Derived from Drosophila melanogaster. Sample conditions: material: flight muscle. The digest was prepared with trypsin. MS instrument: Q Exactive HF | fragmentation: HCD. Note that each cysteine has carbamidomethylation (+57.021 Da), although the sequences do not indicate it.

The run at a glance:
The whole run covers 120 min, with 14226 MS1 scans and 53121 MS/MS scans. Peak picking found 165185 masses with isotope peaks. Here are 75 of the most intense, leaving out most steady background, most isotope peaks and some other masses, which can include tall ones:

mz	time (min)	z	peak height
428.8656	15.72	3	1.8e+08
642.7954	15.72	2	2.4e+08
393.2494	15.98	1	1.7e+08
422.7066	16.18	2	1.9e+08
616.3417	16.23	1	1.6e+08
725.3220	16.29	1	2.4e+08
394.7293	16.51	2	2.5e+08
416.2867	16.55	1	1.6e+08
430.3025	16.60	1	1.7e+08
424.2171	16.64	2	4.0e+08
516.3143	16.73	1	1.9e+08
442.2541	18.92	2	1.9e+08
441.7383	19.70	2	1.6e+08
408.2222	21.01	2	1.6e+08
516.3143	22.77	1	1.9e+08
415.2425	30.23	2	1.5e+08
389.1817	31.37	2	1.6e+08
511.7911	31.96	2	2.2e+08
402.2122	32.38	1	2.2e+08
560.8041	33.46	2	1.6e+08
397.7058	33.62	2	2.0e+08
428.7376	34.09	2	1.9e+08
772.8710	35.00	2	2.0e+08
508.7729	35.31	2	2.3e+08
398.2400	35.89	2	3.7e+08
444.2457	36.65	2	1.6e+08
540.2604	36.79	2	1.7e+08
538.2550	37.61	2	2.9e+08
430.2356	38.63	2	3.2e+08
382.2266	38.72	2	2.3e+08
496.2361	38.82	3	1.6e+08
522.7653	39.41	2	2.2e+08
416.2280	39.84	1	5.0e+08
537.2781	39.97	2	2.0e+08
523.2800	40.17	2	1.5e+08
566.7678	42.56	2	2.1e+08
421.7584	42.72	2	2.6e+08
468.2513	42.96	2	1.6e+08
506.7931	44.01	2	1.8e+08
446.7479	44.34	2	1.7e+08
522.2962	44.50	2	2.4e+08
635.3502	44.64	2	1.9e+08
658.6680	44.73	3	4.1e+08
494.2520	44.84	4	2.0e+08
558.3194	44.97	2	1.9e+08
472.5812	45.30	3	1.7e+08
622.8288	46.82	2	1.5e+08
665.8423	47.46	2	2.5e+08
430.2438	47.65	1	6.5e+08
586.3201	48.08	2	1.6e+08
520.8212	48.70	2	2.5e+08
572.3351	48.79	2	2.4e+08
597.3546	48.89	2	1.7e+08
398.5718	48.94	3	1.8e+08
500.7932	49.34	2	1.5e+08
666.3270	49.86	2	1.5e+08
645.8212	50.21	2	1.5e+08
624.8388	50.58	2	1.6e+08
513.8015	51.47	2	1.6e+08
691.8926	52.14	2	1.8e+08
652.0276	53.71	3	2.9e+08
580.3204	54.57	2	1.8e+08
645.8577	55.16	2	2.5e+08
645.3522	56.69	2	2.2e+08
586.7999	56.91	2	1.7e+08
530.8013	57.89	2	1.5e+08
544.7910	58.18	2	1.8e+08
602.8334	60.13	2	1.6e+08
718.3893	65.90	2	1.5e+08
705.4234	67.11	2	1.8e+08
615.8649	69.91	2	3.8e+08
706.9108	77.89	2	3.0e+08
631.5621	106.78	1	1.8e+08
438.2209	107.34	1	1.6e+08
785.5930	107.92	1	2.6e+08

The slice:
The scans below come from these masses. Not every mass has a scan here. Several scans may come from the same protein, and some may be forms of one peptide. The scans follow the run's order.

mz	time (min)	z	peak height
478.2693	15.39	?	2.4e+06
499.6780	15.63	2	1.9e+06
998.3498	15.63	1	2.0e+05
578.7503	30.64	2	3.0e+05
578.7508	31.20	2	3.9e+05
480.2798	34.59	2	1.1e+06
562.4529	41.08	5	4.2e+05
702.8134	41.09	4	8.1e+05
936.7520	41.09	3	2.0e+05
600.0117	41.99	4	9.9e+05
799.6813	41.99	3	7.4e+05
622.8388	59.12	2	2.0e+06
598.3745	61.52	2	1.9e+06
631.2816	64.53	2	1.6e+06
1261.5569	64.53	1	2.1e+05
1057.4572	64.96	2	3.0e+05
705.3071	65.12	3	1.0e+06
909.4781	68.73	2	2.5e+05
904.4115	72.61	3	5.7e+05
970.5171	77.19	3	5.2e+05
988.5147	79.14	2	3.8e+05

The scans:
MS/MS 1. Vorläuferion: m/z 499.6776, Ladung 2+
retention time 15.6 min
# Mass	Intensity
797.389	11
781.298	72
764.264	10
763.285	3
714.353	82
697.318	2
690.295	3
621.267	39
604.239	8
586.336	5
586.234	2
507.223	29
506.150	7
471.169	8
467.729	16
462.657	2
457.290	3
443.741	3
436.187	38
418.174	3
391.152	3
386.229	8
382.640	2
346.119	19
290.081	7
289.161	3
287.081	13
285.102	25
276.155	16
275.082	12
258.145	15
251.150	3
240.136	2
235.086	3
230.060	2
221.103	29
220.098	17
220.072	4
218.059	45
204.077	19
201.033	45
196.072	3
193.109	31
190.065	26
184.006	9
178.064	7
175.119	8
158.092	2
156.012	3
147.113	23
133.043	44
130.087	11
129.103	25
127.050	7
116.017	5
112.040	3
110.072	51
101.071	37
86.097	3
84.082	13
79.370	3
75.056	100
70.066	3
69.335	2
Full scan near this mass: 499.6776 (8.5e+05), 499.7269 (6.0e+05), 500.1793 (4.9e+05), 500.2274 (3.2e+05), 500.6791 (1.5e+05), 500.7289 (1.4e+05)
Annotation: 84.082: K-NH3 immonium; 129.103: y_1-H2O; 130.087: y_1-NH3; 133.043: C(cam) immonium; 147.113: y_1; 190.065: a_2; 218.059: b_2; 258.145: y_2-H2O; 276.155: y_2; 346.119: internal-CNA; 382.640: y_6-NH3^2; 391.152: y_6^2; 418.174: y_3-H2O; 436.187: y_3; 462.657: y_7-NH3^2; 471.169: y_7^2; 506.150: internal-CCNA; 507.223: y_4; 604.239: y_5-NH3; 621.267: y_5; 763.285: y_6-H2O; 764.264: y_6-NH3; 781.298: y_6
Match: GCCNACEK 99%
Protein: Paxillin (Pax, Q9BPQ9)

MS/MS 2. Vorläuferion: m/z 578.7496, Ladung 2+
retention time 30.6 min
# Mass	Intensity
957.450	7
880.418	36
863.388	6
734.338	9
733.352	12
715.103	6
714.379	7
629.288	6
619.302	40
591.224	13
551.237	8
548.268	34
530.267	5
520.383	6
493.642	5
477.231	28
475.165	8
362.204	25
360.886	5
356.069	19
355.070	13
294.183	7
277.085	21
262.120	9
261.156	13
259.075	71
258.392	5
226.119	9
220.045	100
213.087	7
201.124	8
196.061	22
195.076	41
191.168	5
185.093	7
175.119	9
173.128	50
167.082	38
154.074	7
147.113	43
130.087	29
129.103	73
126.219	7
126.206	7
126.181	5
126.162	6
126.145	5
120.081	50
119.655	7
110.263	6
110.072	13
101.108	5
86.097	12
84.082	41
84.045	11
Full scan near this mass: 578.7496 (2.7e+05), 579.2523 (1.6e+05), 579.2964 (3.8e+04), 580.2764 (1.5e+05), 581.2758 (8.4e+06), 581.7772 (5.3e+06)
Annotation: 84.045: E-H2O immonium; 84.082: K-NH3 immonium; 101.108: K immonium; 120.081: F immonium; 129.103: y_1-H2O; 130.087: y_1-NH3; 147.113: y_1; 213.087: b_2-CH4SO; 259.075: b_2-H2O; 261.156: y_2; 262.120: internal-FN; 277.085: b_2; 362.204: y_3; 477.231: y_4; 548.268: y_5; 591.224: b_5-H2O; 619.302: y_6; 733.352: y_7; 863.388: y_8-NH3; 880.418: y_8
Match: EM[Oxidation]FNAADTNK 99%
Protein: Reticulocalbin-3 (CG9112, Q7K1W8)

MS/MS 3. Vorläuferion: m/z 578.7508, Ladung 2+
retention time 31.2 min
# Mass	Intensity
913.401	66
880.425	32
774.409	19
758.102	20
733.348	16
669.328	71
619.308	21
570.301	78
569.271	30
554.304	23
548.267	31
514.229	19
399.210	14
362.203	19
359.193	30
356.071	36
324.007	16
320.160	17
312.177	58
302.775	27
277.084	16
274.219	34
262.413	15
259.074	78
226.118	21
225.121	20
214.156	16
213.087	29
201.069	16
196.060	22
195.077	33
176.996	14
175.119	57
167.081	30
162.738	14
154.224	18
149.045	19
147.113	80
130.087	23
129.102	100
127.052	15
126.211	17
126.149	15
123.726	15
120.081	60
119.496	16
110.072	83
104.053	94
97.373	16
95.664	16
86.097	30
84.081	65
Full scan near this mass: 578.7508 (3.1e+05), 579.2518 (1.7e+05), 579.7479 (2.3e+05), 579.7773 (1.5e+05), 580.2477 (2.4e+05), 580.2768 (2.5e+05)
Same precursor as scan 2. The peaks in common include that scan's b_2, y_1, y_3, y_5, y_6 and y_7.
Annotation: 84.081: K-NH3 immonium; 104.053: M immonium; 120.081: F immonium; 129.102: y_1-H2O; 130.087: y_1-NH3; 147.113: y_1; 213.087: b_2-CH4SO; 259.074: b_2-H2O; 277.084: b_2; 362.203: y_3; 514.229: y_9^2; 548.267: y_5; 619.308: y_6; 733.348: y_7
Match: EM[Oxidation]FNAADTNK 99%
Protein: Reticulocalbin-3 (CG9112, Q7K1W8)

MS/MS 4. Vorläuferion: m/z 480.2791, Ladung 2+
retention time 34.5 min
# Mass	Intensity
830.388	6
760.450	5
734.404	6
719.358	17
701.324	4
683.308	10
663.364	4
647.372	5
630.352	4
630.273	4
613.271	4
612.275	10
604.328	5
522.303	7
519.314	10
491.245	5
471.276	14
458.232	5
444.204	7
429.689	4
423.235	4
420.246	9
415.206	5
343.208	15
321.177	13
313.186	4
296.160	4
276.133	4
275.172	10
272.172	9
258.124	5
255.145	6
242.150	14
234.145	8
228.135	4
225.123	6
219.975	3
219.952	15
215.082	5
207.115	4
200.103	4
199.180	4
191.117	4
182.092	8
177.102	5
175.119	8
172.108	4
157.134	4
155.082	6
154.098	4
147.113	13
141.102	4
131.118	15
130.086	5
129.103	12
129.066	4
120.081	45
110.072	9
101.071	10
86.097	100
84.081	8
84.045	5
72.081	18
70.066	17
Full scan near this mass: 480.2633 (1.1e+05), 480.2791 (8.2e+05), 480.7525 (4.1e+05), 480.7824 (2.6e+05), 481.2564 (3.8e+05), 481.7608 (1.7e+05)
Annotation: 72.081: V immonium; 84.045: Q-NH3 immonium; 84.081: K-NH3 immonium; 86.097: L/I immonium; 101.071: a_1; 129.103: y_1-H2O; 130.086: y_1-NH3; 147.113: y_1; 172.108: a_2; 182.092: b_2-H2O; 200.103: b_2; 228.135: internal-QV; 234.145: y_2; 242.150: internal-LQ; 296.160: b_3-NH3; 313.186: b_3; 321.177: y_3; 420.246: y_4; 423.235: b_4-H2O; 471.276: precursor-H2O^2; 519.314: y_5; 522.303: b_5-H2O; 630.352: y_6-NH3; 647.372: y_6; 760.450: y_7
Match: QALQVVSSK 99%
Protein: LD24657p (DmP29, Q9W0X3)

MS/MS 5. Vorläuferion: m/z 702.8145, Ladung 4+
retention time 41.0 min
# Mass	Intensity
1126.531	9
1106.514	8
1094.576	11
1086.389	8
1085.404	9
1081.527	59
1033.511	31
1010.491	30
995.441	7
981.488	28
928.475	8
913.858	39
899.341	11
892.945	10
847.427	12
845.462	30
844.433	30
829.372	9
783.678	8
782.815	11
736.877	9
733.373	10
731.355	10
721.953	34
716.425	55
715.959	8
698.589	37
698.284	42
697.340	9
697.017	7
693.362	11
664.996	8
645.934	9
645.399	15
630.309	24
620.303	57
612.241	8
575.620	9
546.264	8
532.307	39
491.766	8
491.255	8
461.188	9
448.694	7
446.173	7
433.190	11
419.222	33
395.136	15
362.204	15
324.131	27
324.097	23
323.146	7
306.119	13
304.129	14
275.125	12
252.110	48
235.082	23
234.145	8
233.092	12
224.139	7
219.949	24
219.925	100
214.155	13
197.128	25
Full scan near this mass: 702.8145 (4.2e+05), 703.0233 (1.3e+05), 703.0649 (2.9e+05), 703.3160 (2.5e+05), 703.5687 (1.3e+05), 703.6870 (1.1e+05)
Annotation: 306.119: b_3-H2O; 324.131: b_3; 362.204: y_3; 419.222: y_4; 433.190: a_4; 446.173: b_12^3; 461.188: b_4; 491.766: y_9^2; 532.307: y_5; 645.399: y_6; 698.284: b_18^3; 716.425: y_7; 721.953: b_19^3; 736.877: y_13^2; 782.815: b_14^2; 845.462: y_8; 899.341: b_8; 913.858: b_16^2; 1085.404: b_10
Match: DAHHHGEDGEHNVEFDHEAIIGNTK 99%
Protein: Reticulocalbin-3 (CG9112, Q7K1W8)
Probable second peptide in the scan: NHANSTSTTVLHLTPEQEK [z=3] - 252.110: b_2; 323.146: b_3; 630.309: y_5; 731.355: y_6; 1094.576: y_9

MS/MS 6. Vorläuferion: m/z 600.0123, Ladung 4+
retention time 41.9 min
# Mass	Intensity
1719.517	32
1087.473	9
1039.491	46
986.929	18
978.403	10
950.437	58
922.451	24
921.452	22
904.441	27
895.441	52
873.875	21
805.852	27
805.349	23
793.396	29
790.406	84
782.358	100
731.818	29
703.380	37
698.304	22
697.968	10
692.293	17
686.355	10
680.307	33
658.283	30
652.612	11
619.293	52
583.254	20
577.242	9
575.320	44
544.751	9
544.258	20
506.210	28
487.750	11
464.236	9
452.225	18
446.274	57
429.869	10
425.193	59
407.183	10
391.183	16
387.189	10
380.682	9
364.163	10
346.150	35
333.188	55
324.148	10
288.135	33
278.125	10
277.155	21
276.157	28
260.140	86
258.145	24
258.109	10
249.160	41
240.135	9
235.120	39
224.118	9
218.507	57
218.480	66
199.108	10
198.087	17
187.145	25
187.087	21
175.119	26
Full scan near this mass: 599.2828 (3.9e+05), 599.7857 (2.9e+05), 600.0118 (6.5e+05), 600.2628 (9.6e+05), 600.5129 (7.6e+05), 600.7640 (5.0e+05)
Annotation: 175.119: y_1; 260.140: a_2; 288.135: b_2; 333.188: y_3; 346.150: internal-HPE-H2O; 364.163: internal-HPE; 387.189: y_7-NH3^2; 407.183: b_3-H2O; 425.193: b_3; 446.274: y_4; 544.258: y_9^2; 575.320: y_5; 658.283: y_16^3; 686.355: y_6-NH3; 703.380: y_6; 731.818: y_12^2; 790.406: y_7; 805.349: y_13^2; 805.852: y_13^2+i; 873.875: y_14^2; 950.437: y_8; 978.403: y_16-NH3^2; 986.929: y_16^2
Match: TWHPEHFTCNHCSQELGTR 99%
Protein: Paxillin (Pax, Q9BPQ9)

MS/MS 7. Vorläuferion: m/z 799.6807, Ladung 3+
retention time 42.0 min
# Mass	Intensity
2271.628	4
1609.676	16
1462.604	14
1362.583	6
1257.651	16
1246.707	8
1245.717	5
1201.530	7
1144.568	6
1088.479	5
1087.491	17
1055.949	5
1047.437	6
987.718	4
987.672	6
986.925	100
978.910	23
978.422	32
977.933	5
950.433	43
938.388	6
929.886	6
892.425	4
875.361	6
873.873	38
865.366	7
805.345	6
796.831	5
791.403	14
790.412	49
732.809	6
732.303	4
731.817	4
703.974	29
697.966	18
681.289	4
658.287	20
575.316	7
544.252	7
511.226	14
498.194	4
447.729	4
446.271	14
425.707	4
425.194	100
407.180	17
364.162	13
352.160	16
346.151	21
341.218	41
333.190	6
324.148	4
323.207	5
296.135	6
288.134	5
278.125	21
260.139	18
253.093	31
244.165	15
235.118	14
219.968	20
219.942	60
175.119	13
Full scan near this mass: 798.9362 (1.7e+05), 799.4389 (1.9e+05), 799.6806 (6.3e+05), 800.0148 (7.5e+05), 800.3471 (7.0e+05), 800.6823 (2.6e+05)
The same neutral mass as scan 6, in a different charge state and at about the same time. Shared peaks include that scan's y_7, y_8, y_9^2, y_12^2, y_13^2, y_14^2, y_16^2 and y_16^3.
Annotation: 175.119: y_1; 235.118: internal-HP; 260.139: a_2; 288.134: b_2; 324.148: internal-WH; 333.190: y_3; 346.151: internal-HPE-H2O; 364.162: internal-HPE; 407.180: b_3-H2O; 425.194: b_3; 446.271: y_4; 511.226: internal-PEHF; 544.252: y_9^2; 575.316: y_5; 658.287: y_16^3; 681.289: y_11^2; 703.974: y_17^3; 731.817: y_12^2; 790.412: y_7; 796.831: y_13-NH3^2; 805.345: y_13^2; 865.366: y_14-NH3^2; 873.873: y_14^2; 929.886: y_15-NH3^2; 938.388: y_15^2; 950.433: y_8; 977.933: y_16-H2O^2; 978.422: y_16-NH3^2; 986.925: y_16^2; 1087.491: y_9; 1201.530: y_10; 1462.604: y_12; 1609.676: y_13
Match: TWHPEHFTCNHCSQELGTR 99%
Protein: Paxillin (Pax, Q9BPQ9)

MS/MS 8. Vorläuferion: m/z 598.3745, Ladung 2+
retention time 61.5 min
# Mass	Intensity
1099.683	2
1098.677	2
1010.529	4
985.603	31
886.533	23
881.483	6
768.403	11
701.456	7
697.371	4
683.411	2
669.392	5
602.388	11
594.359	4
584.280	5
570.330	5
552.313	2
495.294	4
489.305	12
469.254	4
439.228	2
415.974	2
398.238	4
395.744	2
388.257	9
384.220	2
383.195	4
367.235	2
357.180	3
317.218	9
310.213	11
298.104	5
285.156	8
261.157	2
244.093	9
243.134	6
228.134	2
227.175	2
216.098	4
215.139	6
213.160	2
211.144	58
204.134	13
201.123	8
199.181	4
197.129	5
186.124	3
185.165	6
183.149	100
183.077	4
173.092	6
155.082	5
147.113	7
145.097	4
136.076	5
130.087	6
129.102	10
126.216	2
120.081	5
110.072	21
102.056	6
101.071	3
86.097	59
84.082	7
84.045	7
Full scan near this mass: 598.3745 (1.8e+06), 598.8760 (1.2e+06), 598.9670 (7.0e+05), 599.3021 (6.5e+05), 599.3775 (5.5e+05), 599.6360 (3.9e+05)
Annotation: 84.045: Q-NH3 immonium; 84.082: K-NH3 immonium; 86.097: L/I immonium; 101.071: Q immonium; 129.102: y_1-H2O; 130.087: y_1-NH3; 145.097: internal-TA-CO; 147.113: y_1; 155.082: internal-TA-H2O; 173.092: internal-TA; 183.149: a_2; 185.165: internal-IV-CO; 186.124: y_2-H2O; 197.129: internal-IT-H2O; 204.134: y_2; 211.144: b_2; 213.160: internal-IV; 215.139: internal-IT; 228.134: internal-QV; 285.156: internal-VGQ; 310.213: b_3; 317.218: y_3; 367.235: b_4; 388.257: y_4; 398.238: internal-IVGQ; 489.305: y_5; 495.294: b_5; 594.359: b_6; 602.388: y_6; 701.456: y_7; 886.533: y_9; 985.603: y_10; 1098.677: y_11; 1099.683: y_11+i
Match: PIVGQVITALGK 99%
Protein: Paxillin (Pax, Q9BPQ9)

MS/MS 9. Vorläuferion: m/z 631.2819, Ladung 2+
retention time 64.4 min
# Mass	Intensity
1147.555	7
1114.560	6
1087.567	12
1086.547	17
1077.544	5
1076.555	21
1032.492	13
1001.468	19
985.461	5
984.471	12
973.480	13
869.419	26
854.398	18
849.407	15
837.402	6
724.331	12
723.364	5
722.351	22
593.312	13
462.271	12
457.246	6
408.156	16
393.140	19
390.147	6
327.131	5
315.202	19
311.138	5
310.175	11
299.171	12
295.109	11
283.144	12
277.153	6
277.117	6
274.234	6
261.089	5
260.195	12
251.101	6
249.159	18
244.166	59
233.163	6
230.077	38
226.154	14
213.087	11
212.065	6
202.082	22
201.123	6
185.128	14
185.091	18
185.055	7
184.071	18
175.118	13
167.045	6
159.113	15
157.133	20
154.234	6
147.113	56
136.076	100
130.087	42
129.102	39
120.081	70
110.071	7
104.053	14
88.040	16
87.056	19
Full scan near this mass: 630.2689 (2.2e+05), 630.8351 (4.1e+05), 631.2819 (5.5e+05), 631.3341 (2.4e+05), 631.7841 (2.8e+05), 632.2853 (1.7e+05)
Annotation: 87.056: a_1; 88.040: D immonium; 104.053: M immonium; 120.081: F immonium; 129.102: y_1-H2O; 130.087: y_1-NH3; 136.076: Y immonium; 147.113: y_1; 202.082: a_2; 212.065: b_2-H2O; 226.154: y_2-H2O; 230.077: b_2; 244.166: y_2; 261.089: internal-EM; 277.117: internal-FE; 283.144: internal-YF-CO; 311.138: internal-YF; 315.202: y_3; 390.147: internal-FEM-H2O; 393.140: b_3; 408.156: internal-FEM; 462.271: y_4; 593.312: y_5; 722.351: y_6; 869.419: y_7; 1032.492: y_8
Match: NDYFEMFAPK 99%
Protein: Paxillin (Pax, Q9BPQ9)

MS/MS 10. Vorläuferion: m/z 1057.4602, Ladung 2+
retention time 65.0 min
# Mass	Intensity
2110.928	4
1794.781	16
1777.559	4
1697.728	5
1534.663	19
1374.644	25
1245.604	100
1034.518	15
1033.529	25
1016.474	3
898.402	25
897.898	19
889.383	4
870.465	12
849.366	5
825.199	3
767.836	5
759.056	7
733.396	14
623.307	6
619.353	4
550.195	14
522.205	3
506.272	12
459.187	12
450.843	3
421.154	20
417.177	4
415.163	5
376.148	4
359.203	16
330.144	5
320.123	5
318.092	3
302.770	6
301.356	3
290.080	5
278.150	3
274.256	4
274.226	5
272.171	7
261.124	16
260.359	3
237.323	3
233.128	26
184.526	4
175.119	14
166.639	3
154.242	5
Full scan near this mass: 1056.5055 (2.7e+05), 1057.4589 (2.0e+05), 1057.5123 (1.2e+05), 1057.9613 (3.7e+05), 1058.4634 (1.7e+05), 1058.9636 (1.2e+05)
Annotation: 175.119: y_1; 233.128: internal-PY-CO; 261.124: internal-PY; 272.171: y_2; 290.080: internal-CE; 320.123: b_3; 359.203: y_3; 376.148: internal-PDY; 417.177: b_4; 421.154: internal-PYC; 506.272: y_4; 550.195: internal-PYCE; 619.353: y_5; 623.307: y_10^2; 733.396: y_6; 767.836: y_12^2; 849.366: y_13^2; 870.465: y_7; 889.383: y_14-NH3^2; 897.898: y_14^2; 898.402: y_14^2+i; 1033.529: y_8; 1245.604: y_10; 1374.644: y_11; 1534.663: y_12; 1697.728: y_13; 1794.781: y_14
Match: DGFPYCEPDYHNLFSPR 99%
Protein: Paxillin (Pax, Q9BPQ9)

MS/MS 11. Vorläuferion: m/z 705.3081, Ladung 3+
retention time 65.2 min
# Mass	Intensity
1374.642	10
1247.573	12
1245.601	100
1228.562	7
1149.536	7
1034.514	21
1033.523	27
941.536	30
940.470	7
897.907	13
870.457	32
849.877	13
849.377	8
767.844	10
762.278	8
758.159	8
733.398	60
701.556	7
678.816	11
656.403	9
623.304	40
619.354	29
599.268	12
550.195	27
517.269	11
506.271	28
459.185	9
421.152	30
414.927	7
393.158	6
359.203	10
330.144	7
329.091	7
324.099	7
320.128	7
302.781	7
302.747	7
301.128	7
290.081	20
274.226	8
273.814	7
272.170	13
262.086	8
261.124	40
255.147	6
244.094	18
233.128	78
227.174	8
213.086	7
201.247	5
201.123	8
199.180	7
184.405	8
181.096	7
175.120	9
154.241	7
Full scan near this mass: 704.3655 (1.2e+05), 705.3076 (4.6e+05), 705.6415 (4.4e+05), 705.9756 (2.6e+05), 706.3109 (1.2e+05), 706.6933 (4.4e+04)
The same neutral mass as scan 10, in a different charge state and at about the same time. Recurring here: scan 10's y_7, y_8, y_10, y_10^2, y_11, y_12^2, y_13^2 and y_14^2.
Annotation: 175.120: y_1; 213.086: internal-PD; 233.128: internal-PY-CO; 255.147: y_2-NH3; 261.124: internal-PY; 262.086: internal-CE-CO; 272.170: y_2; 290.081: internal-CE; 301.128: internal-YH; 320.128: b_3; 324.099: internal-YC; 359.203: y_3; 421.152: internal-PYC; 506.271: y_4; 517.269: y_8^2; 550.195: internal-PYCE; 619.354: y_5; 623.304: y_10^2; 678.816: y_11-H2O^2; 733.398: y_6; 762.278: internal-PYCEPD; 767.844: y_12^2; 849.377: y_13^2; 849.877: y_13^2+i; 870.457: y_7; 897.907: y_14^2; 1033.523: y_8; 1228.562: y_10-NH3; 1245.601: y_10; 1374.642: y_11
Match: DGFPYCEPDYHNLFSPR 99%
Protein: Paxillin (Pax, Q9BPQ9)

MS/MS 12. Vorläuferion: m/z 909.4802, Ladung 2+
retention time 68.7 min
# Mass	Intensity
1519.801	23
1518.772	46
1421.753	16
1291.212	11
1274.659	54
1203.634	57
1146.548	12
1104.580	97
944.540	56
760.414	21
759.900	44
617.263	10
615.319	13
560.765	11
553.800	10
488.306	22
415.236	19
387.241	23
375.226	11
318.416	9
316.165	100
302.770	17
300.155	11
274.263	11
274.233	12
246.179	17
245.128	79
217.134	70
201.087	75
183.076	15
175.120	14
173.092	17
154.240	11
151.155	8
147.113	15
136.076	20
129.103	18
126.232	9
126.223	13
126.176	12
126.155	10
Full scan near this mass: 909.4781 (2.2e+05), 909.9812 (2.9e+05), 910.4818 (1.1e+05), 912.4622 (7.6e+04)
Annotation: 129.103: y_1-H2O; 147.113: y_1; 173.092: a_2; 183.076: b_2-H2O; 201.087: b_2; 217.134: internal-PF-CO; 245.128: internal-PF; 246.179: y_2; 300.155: b_3; 316.165: internal-PFA; 375.226: y_3; 415.236: internal-AVPF; 488.306: y_4; 615.319: b_6; 759.900: y_14^2; 944.540: y_9; 1104.580: y_10; 1203.634: y_11; 1274.659: y_12; 1421.753: y_13; 1518.772: y_14
Match: EAVPFAVCGANTLLEVK 99%
Protein: Septin-1 (Septin1, P42207)

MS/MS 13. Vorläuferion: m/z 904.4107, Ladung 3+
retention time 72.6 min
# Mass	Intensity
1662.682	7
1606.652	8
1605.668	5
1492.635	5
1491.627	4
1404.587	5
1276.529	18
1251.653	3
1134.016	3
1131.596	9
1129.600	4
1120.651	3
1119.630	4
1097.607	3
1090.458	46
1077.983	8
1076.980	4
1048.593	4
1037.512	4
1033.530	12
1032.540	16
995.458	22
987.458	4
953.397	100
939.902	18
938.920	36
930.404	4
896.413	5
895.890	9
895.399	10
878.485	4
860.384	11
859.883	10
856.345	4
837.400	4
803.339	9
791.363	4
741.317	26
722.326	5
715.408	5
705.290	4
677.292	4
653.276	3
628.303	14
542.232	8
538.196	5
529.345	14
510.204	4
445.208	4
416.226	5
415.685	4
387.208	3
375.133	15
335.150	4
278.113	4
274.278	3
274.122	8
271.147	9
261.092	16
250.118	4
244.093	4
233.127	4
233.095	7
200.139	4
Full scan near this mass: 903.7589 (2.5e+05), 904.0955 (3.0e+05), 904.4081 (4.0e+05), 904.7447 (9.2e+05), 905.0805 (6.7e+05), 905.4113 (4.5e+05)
Annotation: 233.095: internal-ME-CO; 244.093: internal-EN; 250.118: internal-NY-CO; 261.092: internal-ME; 278.113: internal-NY; 335.150: y_2; 375.133: internal-MEN; 445.208: b_4; 538.196: internal-MENY; 542.232: b_5-NH3; 705.290: b_6-NH3; 722.326: b_6; 741.317: y_5; 803.339: y_12^2; 856.345: y_6; 859.883: y_13^2; 860.384: y_13^2+i; 895.399: y_14^2; 930.404: y_15-NH3^2; 938.920: y_15^2; 953.397: y_7; 995.458: y_16^2; 1076.980: y_17^2; 1090.458: y_8; 1134.016: y_18^2; 1276.529: y_9; 1404.587: y_10; 1491.627: y_11; 1492.635: y_11+i; 1605.668: y_12
Match: AIMENYISALNSQWHPDCFVCR 99%
Protein: Paxillin (Pax, Q9BPQ9)

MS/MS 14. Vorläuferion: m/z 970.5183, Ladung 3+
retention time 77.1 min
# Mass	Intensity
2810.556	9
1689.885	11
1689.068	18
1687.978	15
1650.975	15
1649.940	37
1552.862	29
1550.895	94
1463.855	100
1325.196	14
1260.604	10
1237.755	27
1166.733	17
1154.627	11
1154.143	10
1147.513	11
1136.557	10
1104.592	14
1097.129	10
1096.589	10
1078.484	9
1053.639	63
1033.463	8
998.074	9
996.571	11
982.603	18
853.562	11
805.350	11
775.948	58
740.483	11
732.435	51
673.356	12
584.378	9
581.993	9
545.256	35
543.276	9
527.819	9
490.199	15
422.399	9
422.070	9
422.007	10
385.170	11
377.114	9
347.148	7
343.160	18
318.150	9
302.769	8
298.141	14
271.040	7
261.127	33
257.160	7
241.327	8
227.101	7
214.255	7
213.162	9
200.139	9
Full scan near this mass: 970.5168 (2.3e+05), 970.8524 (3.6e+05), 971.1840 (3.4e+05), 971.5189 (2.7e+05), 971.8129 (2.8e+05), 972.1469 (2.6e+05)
Annotation: 213.162: internal-LV; 257.160: y_2-H2O; 261.127: b_2; 298.141: internal-PEA; 318.150: b_3; 343.160: internal-LDN; 377.114: internal-M[Oxidation]GGD; 385.170: internal-SPEA; 490.199: b_5; 584.378: y_5; 732.435: y_13^2; 740.483: y_6; 775.948: y_14^2; 805.350: b_8; 853.562: y_7; 982.603: y_8; 996.571: y_18^2; 1033.463: b_10; 1053.639: y_9; 1147.513: b_11; 1154.143: y_21^2; 1166.733: y_10; 1237.755: y_11; 1325.196: y_25^2; 1463.855: y_13; 1550.895: y_14; 1649.940: y_15
Match: LM[Oxidation]GGDLDSLDNLVSPEAIAELRPVIQK 99%
Protein: LD24657p (DmP29, Q9W0X3)

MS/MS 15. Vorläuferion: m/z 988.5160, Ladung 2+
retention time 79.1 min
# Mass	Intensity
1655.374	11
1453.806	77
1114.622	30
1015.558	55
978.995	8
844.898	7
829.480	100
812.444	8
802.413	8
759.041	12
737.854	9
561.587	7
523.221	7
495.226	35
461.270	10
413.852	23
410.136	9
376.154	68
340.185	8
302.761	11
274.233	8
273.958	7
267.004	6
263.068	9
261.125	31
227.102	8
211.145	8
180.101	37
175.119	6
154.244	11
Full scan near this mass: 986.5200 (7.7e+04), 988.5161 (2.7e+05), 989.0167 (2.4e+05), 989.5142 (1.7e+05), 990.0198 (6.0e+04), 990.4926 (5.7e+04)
Annotation: 227.102: internal-PE; 261.125: b_2; 263.068: internal-M[Oxidation]D; 340.185: internal-PEI; 376.154: b_3; 410.136: internal-M[Oxidation]DF; 461.270: y_4; 495.226: a_4; 523.221: b_4; 812.444: y_8-NH3; 829.480: y_8; 1015.558: y_9; 1114.622: y_10; 1453.806: y_13
Match: LM[Oxidation]DFPEIVWPSALNSLK 90%
Protein: LD24657p (DmP29, Q9W0X3)

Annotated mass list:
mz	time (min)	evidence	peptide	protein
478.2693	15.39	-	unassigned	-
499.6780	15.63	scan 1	GCCNACEK	Pax
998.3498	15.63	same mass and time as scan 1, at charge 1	GCCNACEK	Pax
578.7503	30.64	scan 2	EM[Oxidation]FNAADTNK	Reticulocalbin-3 (Q7K1W8)
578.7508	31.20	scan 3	EM[Oxidation]FNAADTNK	Reticulocalbin-3 (Q7K1W8)
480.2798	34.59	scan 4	QALQVVSSK	DmP29
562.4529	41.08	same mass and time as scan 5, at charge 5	DAHHHGEDGEHNVEFDHEAIIGNTK	Reticulocalbin-3 (Q7K1W8)
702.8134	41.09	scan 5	DAHHHGEDGEHNVEFDHEAIIGNTK	Reticulocalbin-3 (Q7K1W8)
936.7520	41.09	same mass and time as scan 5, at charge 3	DAHHHGEDGEHNVEFDHEAIIGNTK	Reticulocalbin-3 (Q7K1W8)
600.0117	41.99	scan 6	TWHPEHFTCNHCSQELGTR	Pax
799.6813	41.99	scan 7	TWHPEHFTCNHCSQELGTR	Pax
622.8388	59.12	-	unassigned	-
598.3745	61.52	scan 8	PIVGQVITALGK	Pax
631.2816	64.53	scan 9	NDYFEMFAPK	Pax
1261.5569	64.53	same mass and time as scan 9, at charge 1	NDYFEMFAPK	Pax
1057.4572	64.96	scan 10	DGFPYCEPDYHNLFSPR	Pax
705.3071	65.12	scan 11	DGFPYCEPDYHNLFSPR	Pax
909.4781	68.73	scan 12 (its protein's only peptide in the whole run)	EAVPFAVCGANTLLEVK	Septin1 (rests on one peptide)
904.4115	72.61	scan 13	AIMENYISALNSQWHPDCFVCR	Pax
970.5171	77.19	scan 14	LM[Oxidation]GGDLDSLDNLVSPEAIAELRPVIQK	DmP29
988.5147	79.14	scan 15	LM[Oxidation]DFPEIVWPSALNSLK	DmP29

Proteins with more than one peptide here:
- Scans 1, 6, 7, 8, 9, 10, 11 and 13: 6 peptides of Paxillin (Pax, Q9BPQ9). These scans cover residues 346-384, 390-406, 456-465 and 472-493 of its 581 residues.
- Scans 2, 3 and 5: 2 peptides of Reticulocalbin-3 (CG9112, Q7K1W8). These scans cover residues 54-78 and 185-194 of its 342 residues.
- Scans 4, 14 and 15: 3 peptides of LD24657p (DmP29, Q9W0X3). These scans cover residues 71-87 and 115-150 of its 263 residues.